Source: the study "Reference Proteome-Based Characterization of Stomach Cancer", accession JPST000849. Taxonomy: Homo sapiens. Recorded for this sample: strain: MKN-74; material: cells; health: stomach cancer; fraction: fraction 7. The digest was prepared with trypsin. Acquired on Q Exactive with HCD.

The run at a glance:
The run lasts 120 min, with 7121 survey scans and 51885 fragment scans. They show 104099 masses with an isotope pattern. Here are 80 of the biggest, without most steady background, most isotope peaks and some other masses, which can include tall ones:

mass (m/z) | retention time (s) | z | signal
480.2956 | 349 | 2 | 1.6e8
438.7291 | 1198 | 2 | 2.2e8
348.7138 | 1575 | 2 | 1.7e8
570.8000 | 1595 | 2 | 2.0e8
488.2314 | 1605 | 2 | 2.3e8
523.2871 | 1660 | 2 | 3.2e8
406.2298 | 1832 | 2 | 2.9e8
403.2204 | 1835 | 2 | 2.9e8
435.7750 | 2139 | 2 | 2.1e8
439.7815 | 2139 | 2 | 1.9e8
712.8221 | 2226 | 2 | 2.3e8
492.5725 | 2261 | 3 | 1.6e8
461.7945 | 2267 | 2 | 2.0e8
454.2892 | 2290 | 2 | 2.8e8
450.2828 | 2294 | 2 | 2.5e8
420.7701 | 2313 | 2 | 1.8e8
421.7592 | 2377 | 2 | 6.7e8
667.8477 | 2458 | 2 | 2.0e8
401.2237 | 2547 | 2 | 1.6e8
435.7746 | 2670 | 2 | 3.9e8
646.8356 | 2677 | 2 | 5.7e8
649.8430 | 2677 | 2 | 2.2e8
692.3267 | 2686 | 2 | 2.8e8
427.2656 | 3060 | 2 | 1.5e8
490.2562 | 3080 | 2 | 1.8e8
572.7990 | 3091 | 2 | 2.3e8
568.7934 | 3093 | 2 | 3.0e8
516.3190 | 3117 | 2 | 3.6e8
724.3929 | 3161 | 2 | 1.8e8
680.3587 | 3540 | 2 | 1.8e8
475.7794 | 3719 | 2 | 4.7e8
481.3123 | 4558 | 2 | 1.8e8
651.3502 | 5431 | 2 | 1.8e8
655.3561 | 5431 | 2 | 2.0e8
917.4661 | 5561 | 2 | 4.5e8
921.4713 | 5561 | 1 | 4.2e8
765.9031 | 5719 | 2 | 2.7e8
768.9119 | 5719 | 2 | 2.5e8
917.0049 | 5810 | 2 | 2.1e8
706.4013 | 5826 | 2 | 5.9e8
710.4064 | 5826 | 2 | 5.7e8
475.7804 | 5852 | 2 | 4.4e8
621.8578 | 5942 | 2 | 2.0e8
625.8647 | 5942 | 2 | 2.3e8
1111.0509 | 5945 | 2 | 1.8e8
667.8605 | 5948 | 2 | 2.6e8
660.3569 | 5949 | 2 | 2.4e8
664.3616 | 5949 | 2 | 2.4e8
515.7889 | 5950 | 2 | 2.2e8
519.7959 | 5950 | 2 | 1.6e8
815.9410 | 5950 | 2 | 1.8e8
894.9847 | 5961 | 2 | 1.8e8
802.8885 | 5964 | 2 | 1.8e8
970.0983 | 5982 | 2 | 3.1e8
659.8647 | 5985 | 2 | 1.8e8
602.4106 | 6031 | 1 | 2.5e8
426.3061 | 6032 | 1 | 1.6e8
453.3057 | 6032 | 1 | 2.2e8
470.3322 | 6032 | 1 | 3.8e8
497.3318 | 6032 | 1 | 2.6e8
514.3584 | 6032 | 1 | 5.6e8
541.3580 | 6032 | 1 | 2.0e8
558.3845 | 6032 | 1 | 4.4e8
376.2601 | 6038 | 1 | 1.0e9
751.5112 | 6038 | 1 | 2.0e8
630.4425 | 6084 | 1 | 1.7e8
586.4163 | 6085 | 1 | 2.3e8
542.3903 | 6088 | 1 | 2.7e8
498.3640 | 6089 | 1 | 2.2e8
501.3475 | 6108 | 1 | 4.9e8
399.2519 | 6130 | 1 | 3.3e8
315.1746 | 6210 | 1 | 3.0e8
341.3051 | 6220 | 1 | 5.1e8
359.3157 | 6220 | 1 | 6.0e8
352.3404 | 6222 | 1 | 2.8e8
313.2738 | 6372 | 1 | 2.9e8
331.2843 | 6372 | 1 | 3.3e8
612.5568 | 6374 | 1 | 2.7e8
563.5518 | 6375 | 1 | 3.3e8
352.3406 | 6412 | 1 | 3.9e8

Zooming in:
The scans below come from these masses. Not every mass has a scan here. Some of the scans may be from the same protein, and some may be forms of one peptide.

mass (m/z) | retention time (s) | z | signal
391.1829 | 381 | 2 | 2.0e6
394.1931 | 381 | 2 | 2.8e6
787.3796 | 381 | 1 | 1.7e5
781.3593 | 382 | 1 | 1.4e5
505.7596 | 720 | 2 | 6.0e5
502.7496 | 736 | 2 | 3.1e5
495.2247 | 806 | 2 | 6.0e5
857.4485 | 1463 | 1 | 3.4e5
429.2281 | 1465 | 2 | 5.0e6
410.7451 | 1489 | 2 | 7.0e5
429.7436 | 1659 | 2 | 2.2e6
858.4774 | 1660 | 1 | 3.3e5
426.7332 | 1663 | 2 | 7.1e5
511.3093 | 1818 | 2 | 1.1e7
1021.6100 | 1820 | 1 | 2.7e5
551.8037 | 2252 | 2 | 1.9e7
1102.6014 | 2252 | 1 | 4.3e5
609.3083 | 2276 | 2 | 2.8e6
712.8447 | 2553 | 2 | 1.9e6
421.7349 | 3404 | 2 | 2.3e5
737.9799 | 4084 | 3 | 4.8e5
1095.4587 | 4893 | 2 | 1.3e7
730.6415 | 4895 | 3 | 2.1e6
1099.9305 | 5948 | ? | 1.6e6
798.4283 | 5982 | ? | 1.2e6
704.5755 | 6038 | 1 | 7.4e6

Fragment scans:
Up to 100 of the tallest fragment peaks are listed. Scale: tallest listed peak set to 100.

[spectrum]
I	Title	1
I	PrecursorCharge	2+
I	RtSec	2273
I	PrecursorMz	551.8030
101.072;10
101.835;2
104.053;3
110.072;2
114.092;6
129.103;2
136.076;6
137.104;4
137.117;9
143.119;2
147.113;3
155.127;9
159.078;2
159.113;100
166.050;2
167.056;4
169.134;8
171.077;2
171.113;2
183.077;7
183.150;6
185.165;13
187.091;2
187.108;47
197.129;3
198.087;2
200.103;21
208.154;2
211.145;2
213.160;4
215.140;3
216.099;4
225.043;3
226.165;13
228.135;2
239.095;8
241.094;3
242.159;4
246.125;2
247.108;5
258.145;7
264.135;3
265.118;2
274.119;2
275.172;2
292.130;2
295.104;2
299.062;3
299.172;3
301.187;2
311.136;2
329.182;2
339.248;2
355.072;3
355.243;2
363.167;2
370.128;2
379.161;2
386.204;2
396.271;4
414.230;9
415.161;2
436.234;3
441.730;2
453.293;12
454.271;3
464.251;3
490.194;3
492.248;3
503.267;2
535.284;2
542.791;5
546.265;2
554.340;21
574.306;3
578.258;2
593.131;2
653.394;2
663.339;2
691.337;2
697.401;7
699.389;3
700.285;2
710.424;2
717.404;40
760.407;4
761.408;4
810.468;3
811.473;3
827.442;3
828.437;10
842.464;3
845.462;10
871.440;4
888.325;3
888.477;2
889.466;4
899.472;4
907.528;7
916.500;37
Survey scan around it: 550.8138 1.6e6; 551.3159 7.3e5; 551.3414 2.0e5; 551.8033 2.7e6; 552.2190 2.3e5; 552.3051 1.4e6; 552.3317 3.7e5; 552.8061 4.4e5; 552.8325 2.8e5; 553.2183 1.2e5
Assigned peaks: 155.127 (y1 +K(+8)), 226.165 (y2 +A), 339.248 (y3 +I), 396.271 (y4 +G), 453.293 (y5 +G), 554.340 (y6 +T), 717.404 (y7 +Y), 845.462 (y8 +Q), 916.500 (y9 +A), 187.108 (b2 +SV), 258.145 (b3 +A), 386.204 (b4 +Q), 137.117 (y1-H2O), 208.154 (y2-H2O), 699.389 (y7-H2O), 828.437 (y8-NH3), 414.230 (y8-H2O++), 899.472 (y9-NH3), 159.113 (a2), 143.119 (int(VA-CO)), 159.078 (int(TG)), 171.113 (int(VA)), 198.087 (int(TGG-H2O)), 200.103 (int(AQ)), 216.099 (int(TGG)), 228.135 (int(GGI)), 247.108 (int(YT-H2O)), 264.135 (int(QY-CO)), 265.118 (int(YT)), 292.130 (int(QY)), 299.172 (int(VAQ)), 329.182 (int(TGGI)), 363.167 (int(AQY)), 379.161 (int(YTGG)), 101.072 (immonium Q), 136.076 (immonium Y)
Peptide call: SVAQYTGGIAK(+8)
Match confidence: 99%
Alternative assignments: none
From: Mitochondrial-processing peptidase subunit alpha (PMPCA, Q10713)

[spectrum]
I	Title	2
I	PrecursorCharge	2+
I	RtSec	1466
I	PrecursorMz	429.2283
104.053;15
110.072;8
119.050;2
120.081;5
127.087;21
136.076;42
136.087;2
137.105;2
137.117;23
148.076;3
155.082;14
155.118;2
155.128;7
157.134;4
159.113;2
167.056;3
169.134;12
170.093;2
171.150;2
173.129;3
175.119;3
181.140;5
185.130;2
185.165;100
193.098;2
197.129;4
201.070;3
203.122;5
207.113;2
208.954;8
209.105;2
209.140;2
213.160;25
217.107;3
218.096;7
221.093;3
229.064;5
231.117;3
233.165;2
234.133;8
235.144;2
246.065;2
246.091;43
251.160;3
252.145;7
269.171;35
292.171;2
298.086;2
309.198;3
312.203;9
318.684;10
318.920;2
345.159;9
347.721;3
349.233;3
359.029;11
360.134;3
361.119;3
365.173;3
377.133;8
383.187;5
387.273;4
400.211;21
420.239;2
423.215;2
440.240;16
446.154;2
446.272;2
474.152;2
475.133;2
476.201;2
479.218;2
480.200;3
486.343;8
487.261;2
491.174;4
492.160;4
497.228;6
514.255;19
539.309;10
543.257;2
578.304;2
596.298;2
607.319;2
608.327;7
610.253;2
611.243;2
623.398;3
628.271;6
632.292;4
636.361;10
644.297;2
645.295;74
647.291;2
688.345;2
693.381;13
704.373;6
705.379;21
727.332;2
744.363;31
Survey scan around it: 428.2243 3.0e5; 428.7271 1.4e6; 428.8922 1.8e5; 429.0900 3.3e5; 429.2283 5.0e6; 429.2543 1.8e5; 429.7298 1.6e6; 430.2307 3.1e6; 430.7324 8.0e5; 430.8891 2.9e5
Assigned peaks: 155.128 (y1 +K(+8)), 269.171 (y2 +N), 400.211 (y3 +M), 514.255 (y4 +N), 645.295 (y5 +M), 744.363 (y6 +V), 213.160 (b2 +IV), 137.117 (y1-H2O), 251.160 (y2-H2O), 252.145 (y2-NH3), 383.187 (y3-NH3), 497.228 (y4-NH3), 628.271 (y5-NH3), 727.332 (y6-NH3), 185.165 (a2), 203.122 (int(VM-CO)), 218.096 (int(MN-CO)), 231.117 (int(VM)), 246.091 (int(MN)), 345.159 (int(VMN)), 360.134 (int(NMN)), 377.133 (int(MNM)), 476.201 (int(VMNM)), 491.174 (int(MNMN)), 104.053 (immonium M)
Peptide call: IVMNMNK(+8)
Match confidence: 99%
Alternative assignments: none
From: Very-long-chain 3-oxoacyl-CoA reductase (HSD17B12, Q53GQ0)

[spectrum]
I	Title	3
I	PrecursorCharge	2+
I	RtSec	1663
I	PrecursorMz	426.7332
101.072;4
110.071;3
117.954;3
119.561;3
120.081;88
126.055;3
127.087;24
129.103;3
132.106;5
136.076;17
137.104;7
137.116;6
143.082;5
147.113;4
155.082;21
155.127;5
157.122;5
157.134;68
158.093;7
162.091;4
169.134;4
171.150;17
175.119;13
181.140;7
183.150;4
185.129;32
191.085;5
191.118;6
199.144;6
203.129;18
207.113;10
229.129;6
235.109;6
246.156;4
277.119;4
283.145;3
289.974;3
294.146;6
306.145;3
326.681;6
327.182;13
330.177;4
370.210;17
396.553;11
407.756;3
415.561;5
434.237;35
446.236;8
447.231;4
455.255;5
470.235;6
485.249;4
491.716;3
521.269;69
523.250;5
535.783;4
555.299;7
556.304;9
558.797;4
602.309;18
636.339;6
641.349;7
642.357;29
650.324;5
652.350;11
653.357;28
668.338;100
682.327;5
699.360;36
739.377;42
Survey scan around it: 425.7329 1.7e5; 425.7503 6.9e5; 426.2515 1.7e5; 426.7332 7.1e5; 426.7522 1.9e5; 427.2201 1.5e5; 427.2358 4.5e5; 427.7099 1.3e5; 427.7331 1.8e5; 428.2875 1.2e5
Assigned peaks: 175.119 (y1 +R), 246.156 (y2 +A), 434.237 (y4 +ST), 521.269 (y5 +S), 668.338 (y6 +F), 739.377 (y7 +A), 185.129 (b2 +LA), 158.093 (y1-NH3), 229.129 (y2-NH3), 330.177 (y3-NH3), 650.324 (y6-H2O), 157.134 (a2), 207.113 (int(FS-CO)), 235.109 (int(FS)), 306.145 (int(AFS)), 120.081 (immonium F)
Peptide call: LAFSSTAR
Match confidence: 99%
Alternative assignments: none
From: Mitochondrial-processing peptidase subunit alpha (PMPCA, Q10713)

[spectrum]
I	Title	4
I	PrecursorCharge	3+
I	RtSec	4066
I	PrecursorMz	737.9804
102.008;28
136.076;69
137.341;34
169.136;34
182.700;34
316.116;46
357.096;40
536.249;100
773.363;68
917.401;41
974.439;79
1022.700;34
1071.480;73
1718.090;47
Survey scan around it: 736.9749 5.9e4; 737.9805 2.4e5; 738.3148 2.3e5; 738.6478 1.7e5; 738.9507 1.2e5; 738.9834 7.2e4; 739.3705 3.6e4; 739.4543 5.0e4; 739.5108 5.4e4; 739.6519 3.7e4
Assigned peaks: 773.363 (y9), 974.439 (y12 +GGS), 1071.480 (y13 +P), 536.249 (y13++), 136.076 (immonium Y)
Peptide call: NM(ox)GGPYGGGNYGPGGSGGSGGYGGR(+6)
Match confidence: 60%
Alternative assignments: something unlisted, probability 40%
From: Heterogeneous nuclear ribonucleoproteins A2/B1 (HNRNPA2B1, P22626), if the peptide is right

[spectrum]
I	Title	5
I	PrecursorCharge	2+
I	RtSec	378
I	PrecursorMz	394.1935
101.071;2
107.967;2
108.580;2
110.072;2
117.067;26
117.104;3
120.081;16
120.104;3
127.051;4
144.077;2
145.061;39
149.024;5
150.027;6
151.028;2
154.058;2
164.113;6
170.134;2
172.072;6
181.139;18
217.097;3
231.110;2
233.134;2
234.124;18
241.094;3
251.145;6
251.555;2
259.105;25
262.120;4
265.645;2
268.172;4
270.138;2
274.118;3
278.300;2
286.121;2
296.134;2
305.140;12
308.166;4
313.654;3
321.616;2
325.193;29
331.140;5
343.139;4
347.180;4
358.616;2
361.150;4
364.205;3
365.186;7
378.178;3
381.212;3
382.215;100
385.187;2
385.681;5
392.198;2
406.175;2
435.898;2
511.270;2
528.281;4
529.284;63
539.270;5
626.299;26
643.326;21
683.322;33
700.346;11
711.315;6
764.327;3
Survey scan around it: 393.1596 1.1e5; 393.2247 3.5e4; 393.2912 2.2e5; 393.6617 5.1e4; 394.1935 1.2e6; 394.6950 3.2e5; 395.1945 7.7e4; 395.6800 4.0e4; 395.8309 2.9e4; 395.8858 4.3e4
Assigned peaks: 181.139 (y1 +R(+6)), 268.172 (y2 +S), 325.193 (y3 +G), 382.215 (y4 +G), 529.284 (y5 +F), 643.326 (y6 +N), 700.346 (y7 +G), 145.061 (b2 +SG), 259.105 (b3 +N), 406.175 (b4 +F), 164.113 (y1-NH3), 251.145 (y2-NH3), 308.166 (y3-NH3), 364.205 (y4-H2O), 365.186 (y4-NH3), 511.270 (y5-H2O), 626.299 (y6-NH3), 313.654 (y6-NH3++), 683.322 (y7-NH3), 127.051 (b2-H2O), 241.094 (b3-H2O), 117.067 (a2), 231.110 (a3), 378.178 (a4), 385.187 (precursor-H2O++), 385.681 (precursor-NH3++), 144.077 (int(GN-CO)), 172.072 (int(GN)), 234.124 (int(NF-CO)), 262.120 (int(NF)), 120.081 (immonium F)
Peptide call: SGNFGGSR(+6)
Match confidence: 99%
Alternative assignments: none
From: Heterogeneous nuclear ribonucleoproteins A2/B1 (HNRNPA2B1, P22626)

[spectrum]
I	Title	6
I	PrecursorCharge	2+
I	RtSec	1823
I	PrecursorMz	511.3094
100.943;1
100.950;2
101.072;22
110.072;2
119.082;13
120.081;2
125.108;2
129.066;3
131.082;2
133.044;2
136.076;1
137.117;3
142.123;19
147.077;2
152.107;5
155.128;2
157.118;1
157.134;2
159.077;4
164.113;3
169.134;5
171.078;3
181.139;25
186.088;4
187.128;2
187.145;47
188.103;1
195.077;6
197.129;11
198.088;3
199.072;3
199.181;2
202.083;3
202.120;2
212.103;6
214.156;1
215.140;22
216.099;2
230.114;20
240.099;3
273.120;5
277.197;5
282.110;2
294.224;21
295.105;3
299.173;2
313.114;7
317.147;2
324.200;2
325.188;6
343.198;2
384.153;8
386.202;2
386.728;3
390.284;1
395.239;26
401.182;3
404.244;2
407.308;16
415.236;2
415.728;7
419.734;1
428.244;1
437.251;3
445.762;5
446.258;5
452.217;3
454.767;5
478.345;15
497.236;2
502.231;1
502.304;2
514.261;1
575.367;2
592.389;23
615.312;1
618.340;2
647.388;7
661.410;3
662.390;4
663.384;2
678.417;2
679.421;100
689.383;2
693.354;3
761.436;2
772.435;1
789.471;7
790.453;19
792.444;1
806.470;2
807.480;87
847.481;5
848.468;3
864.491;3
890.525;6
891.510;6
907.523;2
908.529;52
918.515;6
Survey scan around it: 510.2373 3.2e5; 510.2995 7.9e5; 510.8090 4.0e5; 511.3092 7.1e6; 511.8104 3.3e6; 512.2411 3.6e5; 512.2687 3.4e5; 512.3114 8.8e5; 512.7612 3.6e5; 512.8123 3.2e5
Assigned peaks: 181.139 (y1 +R(+6)), 294.224 (y2 +L), 407.308 (y3 +I), 478.345 (y4 +A), 592.389 (y5 +N), 679.421 (y6 +S), 807.480 (y7 +Q), 404.244 (y7++), 908.529 (y8 +T), 454.767 (y8++), 215.140 (b2 +IT), 343.198 (b3 +Q), 615.312 (b6 +SNA), 164.113 (y1-NH3), 277.197 (y2-NH3), 390.284 (y3-NH3), 575.367 (y5-NH3), 661.410 (y6-H2O), 662.390 (y6-NH3), 789.471 (y7-H2O), 790.453 (y7-NH3), 395.239 (y7-H2O++), 890.525 (y8-H2O), 445.762 (y8-H2O++), 446.258 (y8-NH3++), 197.129 (b2-H2O), 325.188 (b3-H2O), 187.145 (a2), 502.304 (precursor-H2O++), 186.088 (int(NA)), 188.103 (int(QS-CO)), 198.088 (int(QS-H2O)), 202.083 (int(SN)), 202.120 (int(TQ-CO)), 212.103 (int(TQ-H2O)), 216.099 (int(QS)), 230.114 (int(TQ)), 273.120 (int(SNA)), 299.173 (int(NAI)), 317.147 (int(TQS)), 386.202 (int(SNAI)), 401.182 (int(QSNA)), 101.072 (immonium Q)
Peptide call: ITQSNAILR(+6)
Match confidence: 99%
Alternative assignments: none
From: Glutathione S-transferase Mu 3 (GSTM3, P21266) (or a close relative)

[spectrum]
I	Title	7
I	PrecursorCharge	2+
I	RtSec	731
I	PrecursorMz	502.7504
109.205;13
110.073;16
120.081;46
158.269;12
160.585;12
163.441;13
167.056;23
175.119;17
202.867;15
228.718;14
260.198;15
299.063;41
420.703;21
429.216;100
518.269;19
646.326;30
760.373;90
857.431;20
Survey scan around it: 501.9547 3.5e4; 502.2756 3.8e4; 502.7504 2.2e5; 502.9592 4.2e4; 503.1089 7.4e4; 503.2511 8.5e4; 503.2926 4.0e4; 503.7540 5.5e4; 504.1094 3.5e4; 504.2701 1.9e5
Assigned peaks: 175.119 (y1 +R), 518.269 (y4 +NQT), 646.326 (y5 +Q), 760.373 (y6 +N), 857.431 (y7 +P), 429.216 (y7++), 420.703 (y7-NH3++), 120.081 (immonium F)
Peptide call: FPNQNQTR
Match confidence: 99%
Alternative assignments: none
From: Cytochrome c oxidase subunit 6B1 (COX6B1, P14854)

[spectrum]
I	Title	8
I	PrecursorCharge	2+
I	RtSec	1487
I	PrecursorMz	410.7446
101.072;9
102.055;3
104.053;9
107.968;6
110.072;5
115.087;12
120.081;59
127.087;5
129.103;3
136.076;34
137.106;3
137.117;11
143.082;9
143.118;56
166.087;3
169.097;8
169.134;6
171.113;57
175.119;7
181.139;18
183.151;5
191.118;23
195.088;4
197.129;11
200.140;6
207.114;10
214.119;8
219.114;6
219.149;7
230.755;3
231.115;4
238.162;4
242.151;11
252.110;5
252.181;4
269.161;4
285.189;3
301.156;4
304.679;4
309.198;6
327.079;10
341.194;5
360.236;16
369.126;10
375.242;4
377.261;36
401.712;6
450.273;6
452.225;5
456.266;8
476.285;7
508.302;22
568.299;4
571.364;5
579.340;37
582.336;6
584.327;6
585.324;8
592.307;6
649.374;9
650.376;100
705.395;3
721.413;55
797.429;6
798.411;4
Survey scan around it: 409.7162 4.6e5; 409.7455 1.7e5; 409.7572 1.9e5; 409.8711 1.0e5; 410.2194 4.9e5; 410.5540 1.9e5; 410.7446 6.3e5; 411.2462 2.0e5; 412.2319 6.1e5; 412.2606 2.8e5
Assigned peaks: 181.139 (y1 +R(+6)), 377.261 (y3 +PV), 508.302 (y4 +M), 579.340 (y5 +A), 650.376 (y6 +A), 721.413 (y7 +A), 171.113 (b2 +VA), 242.151 (b3 +A), 360.236 (y3-NH3), 143.118 (a2), 115.087 (int(AA-CO)), 143.082 (int(AA)), 169.134 (int(PV-CO)), 197.129 (int(PV)), 214.119 (int(AAA)), 104.053 (immonium M)
Peptide call: VAAAMPVR(+6)
Match confidence: 99%
Alternative assignments: none
From: SNW domain-containing protein 1 (SNW1, Q13573)

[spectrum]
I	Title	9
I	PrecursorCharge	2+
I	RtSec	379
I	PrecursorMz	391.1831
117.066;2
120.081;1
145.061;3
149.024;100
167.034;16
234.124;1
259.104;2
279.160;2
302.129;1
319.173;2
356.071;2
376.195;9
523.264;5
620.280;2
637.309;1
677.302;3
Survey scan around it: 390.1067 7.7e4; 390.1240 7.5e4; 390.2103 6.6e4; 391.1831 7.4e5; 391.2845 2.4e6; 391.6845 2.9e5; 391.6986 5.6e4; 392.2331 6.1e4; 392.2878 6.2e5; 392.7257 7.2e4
Against scan 5, this peptide measures about 6.02 Da lighter. Shared peaks include scan 5's b2 and b3. Shifted by that mass: scan 5's y3 to 319.173, y4 to 376.195, y5 to 523.264, y6 to 637.309.
Assigned peaks: 319.173 (y3 +GSR), 376.195 (y4 +G), 523.264 (y5 +F), 637.309 (y6 +N), 145.061 (b2 +SG), 259.104 (b3 +N), 620.280 (y6-NH3), 677.302 (y7-NH3), 117.066 (a2), 120.081 (immonium F)
Peptide call: SGNFGGSR
Match confidence: 99%
Alternative assignments: none
From: Heterogeneous nuclear ribonucleoproteins A2/B1 (HNRNPA2B1, P22626)

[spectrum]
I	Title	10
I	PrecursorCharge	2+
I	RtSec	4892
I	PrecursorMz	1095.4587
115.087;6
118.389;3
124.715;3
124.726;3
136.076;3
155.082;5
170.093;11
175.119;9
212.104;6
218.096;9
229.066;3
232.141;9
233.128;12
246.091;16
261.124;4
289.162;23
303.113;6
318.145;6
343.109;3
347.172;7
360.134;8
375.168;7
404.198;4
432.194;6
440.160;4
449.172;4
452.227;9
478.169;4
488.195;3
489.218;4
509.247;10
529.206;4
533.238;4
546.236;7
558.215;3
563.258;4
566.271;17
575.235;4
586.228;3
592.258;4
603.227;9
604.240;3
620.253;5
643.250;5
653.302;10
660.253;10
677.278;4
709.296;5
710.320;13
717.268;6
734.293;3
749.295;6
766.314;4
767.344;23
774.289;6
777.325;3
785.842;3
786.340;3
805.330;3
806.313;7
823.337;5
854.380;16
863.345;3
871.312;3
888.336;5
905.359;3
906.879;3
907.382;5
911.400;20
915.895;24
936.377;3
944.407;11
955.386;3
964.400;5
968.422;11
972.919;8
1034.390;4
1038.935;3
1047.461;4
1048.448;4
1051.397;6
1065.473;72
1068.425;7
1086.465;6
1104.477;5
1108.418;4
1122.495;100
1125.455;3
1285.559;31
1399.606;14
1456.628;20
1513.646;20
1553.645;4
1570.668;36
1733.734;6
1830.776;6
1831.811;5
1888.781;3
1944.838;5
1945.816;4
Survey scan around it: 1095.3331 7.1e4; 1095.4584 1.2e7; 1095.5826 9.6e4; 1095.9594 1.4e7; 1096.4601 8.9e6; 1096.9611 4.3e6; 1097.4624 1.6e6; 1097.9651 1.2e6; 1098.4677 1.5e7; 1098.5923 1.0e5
Assigned peaks: 175.119 (y1 +R), 232.141 (y2 +G), 289.162 (y3 +G), 452.227 (y4 +Y), 509.247 (y5 +G), 566.271 (y6 +G), 653.302 (y7 +S), 710.320 (y8 +G), 767.344 (y9 +G), 854.380 (y10 +S), 911.400 (y11 +G), 968.422 (y12 +G), 1065.473 (y13 +P), 533.238 (y13++), 1122.495 (y14 +G), 1285.559 (y15 +Y), 1399.606 (y16 +N), 1456.628 (y17 +G), 1513.646 (y18 +G), 1570.668 (y19 +G), 785.842 (y19++), 1733.734 (y20 +Y), 1830.776 (y21 +P), 915.895 (y21++), 944.407 (y22++ +G), 1944.838 (y23 +G), 972.919 (y23++), 246.091 (b2 +NM), 303.113 (b3 +G), 360.134 (b4 +G), 620.253 (b6 +PY), 677.278 (b7 +G), 734.293 (b8 +G), 905.359 (b10 +GN), 1068.425 (b11 +Y), 1125.455 (b12 +G), 1047.461 (y13-H2O), 1048.448 (y13-NH3), 1104.477 (y14-H2O), 1553.645 (y19-NH3), 777.325 (y19-NH3++), 907.382 (y21-NH3++), 964.400 (y23-NH3++), 229.066 (b2-NH3), 343.109 (b4-NH3), 440.160 (b5-NH3), 603.227 (b6-NH3), 660.253 (b7-NH3), 717.268 (b8-NH3), 774.289 (b9-NH3), 888.336 (b10-NH3), 1051.397 (b11-NH3), 1108.418 (b12-NH3), 218.096 (a2), 592.258 (a6), 1086.465 (precursor-H2O++), 155.082 (int(GP)), 212.104 (int(GGP)), 233.128 (int(PY-CO)), 261.124 (int(PY)), 318.145 (int(GPY)), 375.168 (int(GGPY)), 546.236 (int(PYGGGN)), 136.076 (immonium Y), 786.340 (y19++ 13C)
Peptide call: NMGGPYGGGNYGPGGSGGSGGYGGR
Match confidence: 99%
Alternative assignments: none
From: Heterogeneous nuclear ribonucleoproteins A2/B1 (HNRNPA2B1, P22626)

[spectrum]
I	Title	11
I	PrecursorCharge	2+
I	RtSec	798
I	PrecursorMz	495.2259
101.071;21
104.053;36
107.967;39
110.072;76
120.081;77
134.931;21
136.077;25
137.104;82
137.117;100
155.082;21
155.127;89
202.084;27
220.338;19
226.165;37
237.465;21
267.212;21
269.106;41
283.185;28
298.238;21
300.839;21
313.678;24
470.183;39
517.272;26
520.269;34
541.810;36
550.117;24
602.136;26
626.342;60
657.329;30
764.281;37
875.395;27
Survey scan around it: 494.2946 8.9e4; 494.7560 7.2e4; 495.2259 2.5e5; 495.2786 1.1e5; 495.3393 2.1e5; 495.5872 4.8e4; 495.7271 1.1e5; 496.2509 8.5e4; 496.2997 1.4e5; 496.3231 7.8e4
Assigned peaks: 155.127 (y1 +K(+8)), 226.165 (y2 +A), 520.269 (y4 +MY), 657.329 (y5 +H), 875.395 (y7 +SM), 202.084 (b3 +GGS), 470.183 (b5 +MH), 764.281 (b7 +MY), 137.117 (y1-H2O), 104.053 (immonium M), 110.072 (immonium H), 136.077 (immonium Y)
Peptide call: GGSMHMYAK(+8)
Match confidence: 99%
Alternative assignments: none
From: Pyruvate dehydrogenase E1 component subunit alpha, somatic form, mitochondrial (PDHA1, P08559)

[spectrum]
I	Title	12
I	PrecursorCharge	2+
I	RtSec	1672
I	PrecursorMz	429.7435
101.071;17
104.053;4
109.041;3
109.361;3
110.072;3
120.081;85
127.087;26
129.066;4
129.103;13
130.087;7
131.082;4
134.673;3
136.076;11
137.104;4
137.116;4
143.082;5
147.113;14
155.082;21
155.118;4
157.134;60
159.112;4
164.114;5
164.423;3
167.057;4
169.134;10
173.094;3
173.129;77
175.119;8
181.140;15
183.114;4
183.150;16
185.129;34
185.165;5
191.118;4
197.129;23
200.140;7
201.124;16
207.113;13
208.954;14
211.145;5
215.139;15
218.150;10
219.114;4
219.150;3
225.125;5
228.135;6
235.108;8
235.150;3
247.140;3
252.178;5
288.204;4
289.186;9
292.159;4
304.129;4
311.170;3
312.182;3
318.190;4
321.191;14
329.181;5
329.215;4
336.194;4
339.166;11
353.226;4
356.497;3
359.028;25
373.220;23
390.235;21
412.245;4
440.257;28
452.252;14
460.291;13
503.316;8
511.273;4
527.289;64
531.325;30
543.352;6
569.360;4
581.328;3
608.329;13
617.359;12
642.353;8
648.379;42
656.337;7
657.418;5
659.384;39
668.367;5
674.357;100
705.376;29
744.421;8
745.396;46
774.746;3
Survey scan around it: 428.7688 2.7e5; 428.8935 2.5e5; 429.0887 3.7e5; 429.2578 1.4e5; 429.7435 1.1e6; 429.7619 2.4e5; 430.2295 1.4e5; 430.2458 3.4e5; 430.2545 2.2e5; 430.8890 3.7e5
Relative to scan 3, this peptide measures about 6.02 Da heavier. The peaks in common include that scan's b2. Moved by the same mass: that scan's y1 to 181.140, y2 to 252.178, y4 to 440.257, y5 to 527.289, y6 to 674.357.
Assigned peaks: 181.140 (y1 +R(+6)), 252.178 (y2 +A), 353.226 (y3 +T), 440.257 (y4 +S), 527.289 (y5 +S), 674.357 (y6 +F), 745.396 (y7 +A), 185.129 (b2 +LA), 164.114 (y1-NH3), 235.150 (y2-NH3), 336.194 (y3-NH3), 157.134 (a2), 120.081 (immonium F)
Peptide call: LAFSSTAR(+6)
Match confidence: 99%
Alternative assignments: none
From: Mitochondrial-processing peptidase subunit alpha (PMPCA, Q10713)

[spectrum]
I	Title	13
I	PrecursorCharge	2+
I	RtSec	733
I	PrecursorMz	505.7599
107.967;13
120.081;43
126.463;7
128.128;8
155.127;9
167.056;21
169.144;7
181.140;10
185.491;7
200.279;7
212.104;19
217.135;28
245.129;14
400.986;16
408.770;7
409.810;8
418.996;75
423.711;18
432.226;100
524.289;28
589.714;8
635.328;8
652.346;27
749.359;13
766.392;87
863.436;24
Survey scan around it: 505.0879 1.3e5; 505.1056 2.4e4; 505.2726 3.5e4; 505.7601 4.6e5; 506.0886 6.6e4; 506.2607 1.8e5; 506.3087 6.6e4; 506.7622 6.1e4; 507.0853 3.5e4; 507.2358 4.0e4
Relative to scan 7, this peptide measures about 6.02 Da heavier. Shifted by that mass: that scan's y1 to 181.140, y4 to 524.289, y5 to 652.346, y6 to 766.392, y7 to 863.436.
Assigned peaks: 181.140 (y1 +R(+6)), 524.289 (y4 +NQT), 652.346 (y5 +Q), 766.392 (y6 +N), 863.436 (y7 +P), 432.226 (y7++), 245.129 (b2 +FP), 635.328 (y5-NH3), 749.359 (y6-NH3), 423.711 (y7-NH3++), 217.135 (a2), 212.104 (int(PN)), 120.081 (immonium F)
Peptide call: FPNQNQTR(+6)
Match confidence: 99%
Alternative assignments: none
From: Cytochrome c oxidase subunit 6B1 (COX6B1, P14854)

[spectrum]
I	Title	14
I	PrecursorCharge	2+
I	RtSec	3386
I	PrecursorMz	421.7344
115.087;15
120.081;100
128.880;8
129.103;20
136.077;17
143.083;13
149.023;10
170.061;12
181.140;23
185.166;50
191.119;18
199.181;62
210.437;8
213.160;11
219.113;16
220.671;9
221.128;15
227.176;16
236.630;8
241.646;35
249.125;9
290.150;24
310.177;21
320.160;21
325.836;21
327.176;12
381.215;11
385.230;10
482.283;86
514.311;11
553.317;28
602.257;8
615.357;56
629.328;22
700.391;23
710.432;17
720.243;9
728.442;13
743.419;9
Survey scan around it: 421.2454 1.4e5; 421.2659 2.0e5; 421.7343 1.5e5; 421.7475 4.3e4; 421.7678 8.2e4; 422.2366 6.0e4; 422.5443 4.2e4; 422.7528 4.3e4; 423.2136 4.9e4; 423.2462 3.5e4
Assigned peaks: 181.140 (y1 +R(+6)), 385.230 (y3 +FG), 482.283 (y4 +P), 241.646 (y4++), 553.317 (y5 +A), 700.391 (y6 +F), 143.083 (b2 +AA), 290.150 (b3 +F), 115.087 (a2), 191.119 (int(AF-CO)), 219.113 (int(AF)), 120.081 (immonium F)
Peptide call: AAFAPFGR(+6)
Match confidence: 98%
Alternative assignments: none
From: Cytotoxic granule associated RNA binding protein TIA1 (TIA1, P31483)

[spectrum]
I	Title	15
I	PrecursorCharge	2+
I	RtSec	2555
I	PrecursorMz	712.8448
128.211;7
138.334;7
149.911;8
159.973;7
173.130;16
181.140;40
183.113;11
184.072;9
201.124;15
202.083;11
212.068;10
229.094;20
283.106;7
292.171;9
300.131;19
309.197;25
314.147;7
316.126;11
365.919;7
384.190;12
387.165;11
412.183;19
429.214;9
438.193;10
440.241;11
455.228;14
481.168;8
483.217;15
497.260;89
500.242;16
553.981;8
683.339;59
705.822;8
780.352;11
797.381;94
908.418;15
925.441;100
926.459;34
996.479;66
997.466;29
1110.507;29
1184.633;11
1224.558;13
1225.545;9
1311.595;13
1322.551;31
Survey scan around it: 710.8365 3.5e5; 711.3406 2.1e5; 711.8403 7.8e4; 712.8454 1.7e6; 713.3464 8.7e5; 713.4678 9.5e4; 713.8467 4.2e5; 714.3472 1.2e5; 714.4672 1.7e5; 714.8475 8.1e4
Assigned peaks: 181.140 (y1 +R(+6)), 309.197 (y2 +Q), 440.241 (y3 +M), 497.260 (y4 +G), 683.339 (y5 +W), 797.381 (y6 +N), 925.441 (y7 +Q), 996.479 (y8 +A), 1110.507 (y9 +N), 1224.558 (y10 +N), 1311.595 (y11 +S), 201.124 (b2 +LS), 429.214 (b4 +NN), 500.242 (b5 +A), 292.171 (y2-NH3), 780.352 (y6-NH3), 908.418 (y7-NH3), 183.113 (b2-H2O), 412.183 (b4-NH3), 483.217 (b5-NH3), 173.130 (a2), 184.072 (int(SN-H2O)), 202.083 (int(SN)), 229.094 (int(NN)), 300.131 (int(NNA)), 314.147 (int(NAQ)), 316.126 (int(SNN)), 387.165 (int(SNNA))
Peptide call: LSNNAQNWGMQR(+6)
Match confidence: 99%
Alternative assignments: none
From: Bifunctional 3'-phosphoadenosine 5'-phosphosulfate synthase 1 (PAPSS1, O43252)

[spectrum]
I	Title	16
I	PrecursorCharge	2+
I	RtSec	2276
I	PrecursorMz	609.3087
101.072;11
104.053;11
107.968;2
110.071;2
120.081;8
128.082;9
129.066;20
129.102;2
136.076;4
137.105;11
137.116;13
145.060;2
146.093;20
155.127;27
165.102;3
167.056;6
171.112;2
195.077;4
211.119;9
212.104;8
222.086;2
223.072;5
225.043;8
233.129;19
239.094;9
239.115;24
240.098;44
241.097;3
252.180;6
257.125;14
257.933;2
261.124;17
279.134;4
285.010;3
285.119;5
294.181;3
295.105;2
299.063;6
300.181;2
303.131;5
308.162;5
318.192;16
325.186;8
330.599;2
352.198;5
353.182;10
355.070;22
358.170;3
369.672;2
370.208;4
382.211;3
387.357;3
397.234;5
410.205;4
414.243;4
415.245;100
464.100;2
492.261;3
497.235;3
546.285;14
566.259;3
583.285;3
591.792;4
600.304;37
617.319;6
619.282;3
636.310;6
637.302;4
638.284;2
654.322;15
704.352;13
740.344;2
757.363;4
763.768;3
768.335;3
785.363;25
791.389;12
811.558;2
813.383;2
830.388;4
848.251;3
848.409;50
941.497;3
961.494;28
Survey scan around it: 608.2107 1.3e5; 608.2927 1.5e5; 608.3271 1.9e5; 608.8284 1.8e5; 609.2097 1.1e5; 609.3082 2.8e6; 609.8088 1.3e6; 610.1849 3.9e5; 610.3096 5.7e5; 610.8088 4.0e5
Assigned peaks: 155.127 (y1 +K(+8)), 318.192 (y2 +Y), 415.245 (y3 +P), 546.285 (y4 +M), 617.319 (y5 +A), 704.352 (y6 +S), 791.389 (y7 +S), 848.409 (y8 +G), 961.494 (y9 +I), 257.125 (b2 +QQ), 370.208 (b3 +I), 137.116 (y1-H2O), 300.181 (y2-H2O), 397.234 (y3-H2O), 239.115 (b2-H2O), 240.098 (b2-NH3), 352.198 (b3-H2O), 353.182 (b3-NH3), 410.205 (b4-NH3), 497.235 (b5-NH3), 583.285 (b6-H2O), 654.322 (b7-H2O), 785.363 (b8-H2O), 101.072 (a1), 600.304 (precursor-H2O++), 145.060 (int(GS)), 171.112 (int(IG)), 233.129 (int(PY-CO)), 261.124 (int(PY)), 303.131 (int(GSSA)), 104.053 (immonium M), 136.076 (immonium Y)
Peptide call: QQIGSSAMPYK(+8)
Match confidence: 99%
Alternative assignments: none
From: Adenylosuccinate lyase (ADSL, P30566)

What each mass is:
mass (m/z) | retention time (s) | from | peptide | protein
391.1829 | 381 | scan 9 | SGNFGGSR | HNRNPA2B1
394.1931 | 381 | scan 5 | SGNFGGSR(+6) | HNRNPA2B1
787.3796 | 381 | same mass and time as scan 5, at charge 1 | SGNFGGSR(+6) | HNRNPA2B1
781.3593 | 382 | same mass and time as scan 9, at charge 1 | SGNFGGSR | HNRNPA2B1
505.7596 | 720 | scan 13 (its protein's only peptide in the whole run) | FPNQNQTR(+6) | COX6B1 (rests on one peptide)
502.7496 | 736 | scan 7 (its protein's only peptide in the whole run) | FPNQNQTR | COX6B1 (rests on one peptide)
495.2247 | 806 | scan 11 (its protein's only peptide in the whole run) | GGSMHMYAK(+8) | PDHA1 (rests on one peptide)
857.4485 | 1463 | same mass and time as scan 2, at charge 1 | IVMNMNK(+8) | HSD17B12
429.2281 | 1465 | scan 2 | IVMNMNK(+8) | HSD17B12
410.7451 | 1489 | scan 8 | VAAAMPVR(+6) | SNW1
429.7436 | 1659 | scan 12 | LAFSSTAR(+6) | PMPCA
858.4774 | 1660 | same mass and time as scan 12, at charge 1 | LAFSSTAR(+6) | PMPCA
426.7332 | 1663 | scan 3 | LAFSSTAR | PMPCA
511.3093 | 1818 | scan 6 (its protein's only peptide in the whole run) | ITQSNAILR(+6) | GSTM3 (or a close relative) (rests on one peptide)
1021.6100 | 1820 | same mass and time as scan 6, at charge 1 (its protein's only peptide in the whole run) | ITQSNAILR(+6) | GSTM3 (or a close relative) (rests on one peptide)
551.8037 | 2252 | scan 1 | SVAQYTGGIAK(+8) | PMPCA
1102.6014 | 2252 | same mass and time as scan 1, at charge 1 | SVAQYTGGIAK(+8) | PMPCA
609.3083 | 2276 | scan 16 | QQIGSSAMPYK(+8) | ADSL
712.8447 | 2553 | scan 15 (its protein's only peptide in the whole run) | LSNNAQNWGMQR(+6) | PAPSS1 (rests on one peptide)
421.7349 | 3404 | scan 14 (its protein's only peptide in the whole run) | AAFAPFGR(+6) | TIA1 (rests on one peptide)
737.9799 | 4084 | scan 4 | NM(ox)GGPYGGGNYGPGGSGGSGGYGGR(+6) (uncertain) | HNRNPA2B1, if the peptide is right
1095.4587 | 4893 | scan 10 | NMGGPYGGGNYGPGGSGGSGGYGGR | HNRNPA2B1
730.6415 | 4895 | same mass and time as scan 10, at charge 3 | NMGGPYGGGNYGPGGSGGSGGYGGR | HNRNPA2B1
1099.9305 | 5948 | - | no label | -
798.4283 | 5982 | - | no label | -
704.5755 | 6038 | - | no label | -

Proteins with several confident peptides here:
- Scans 1, 3 and 12: 2 peptides of Mitochondrial-processing peptidase subunit alpha (PMPCA, Q10713). These scans cover residues 115-122 and 289-299 of its 525 residues.
- Scans 5, 9 and 10: 2 peptides of Heterogeneous nuclear ribonucleoproteins A2/B1 (HNRNPA2B1, P22626). These scans cover residues 318-350 of its 353 residues. Scan 4 may belong here too.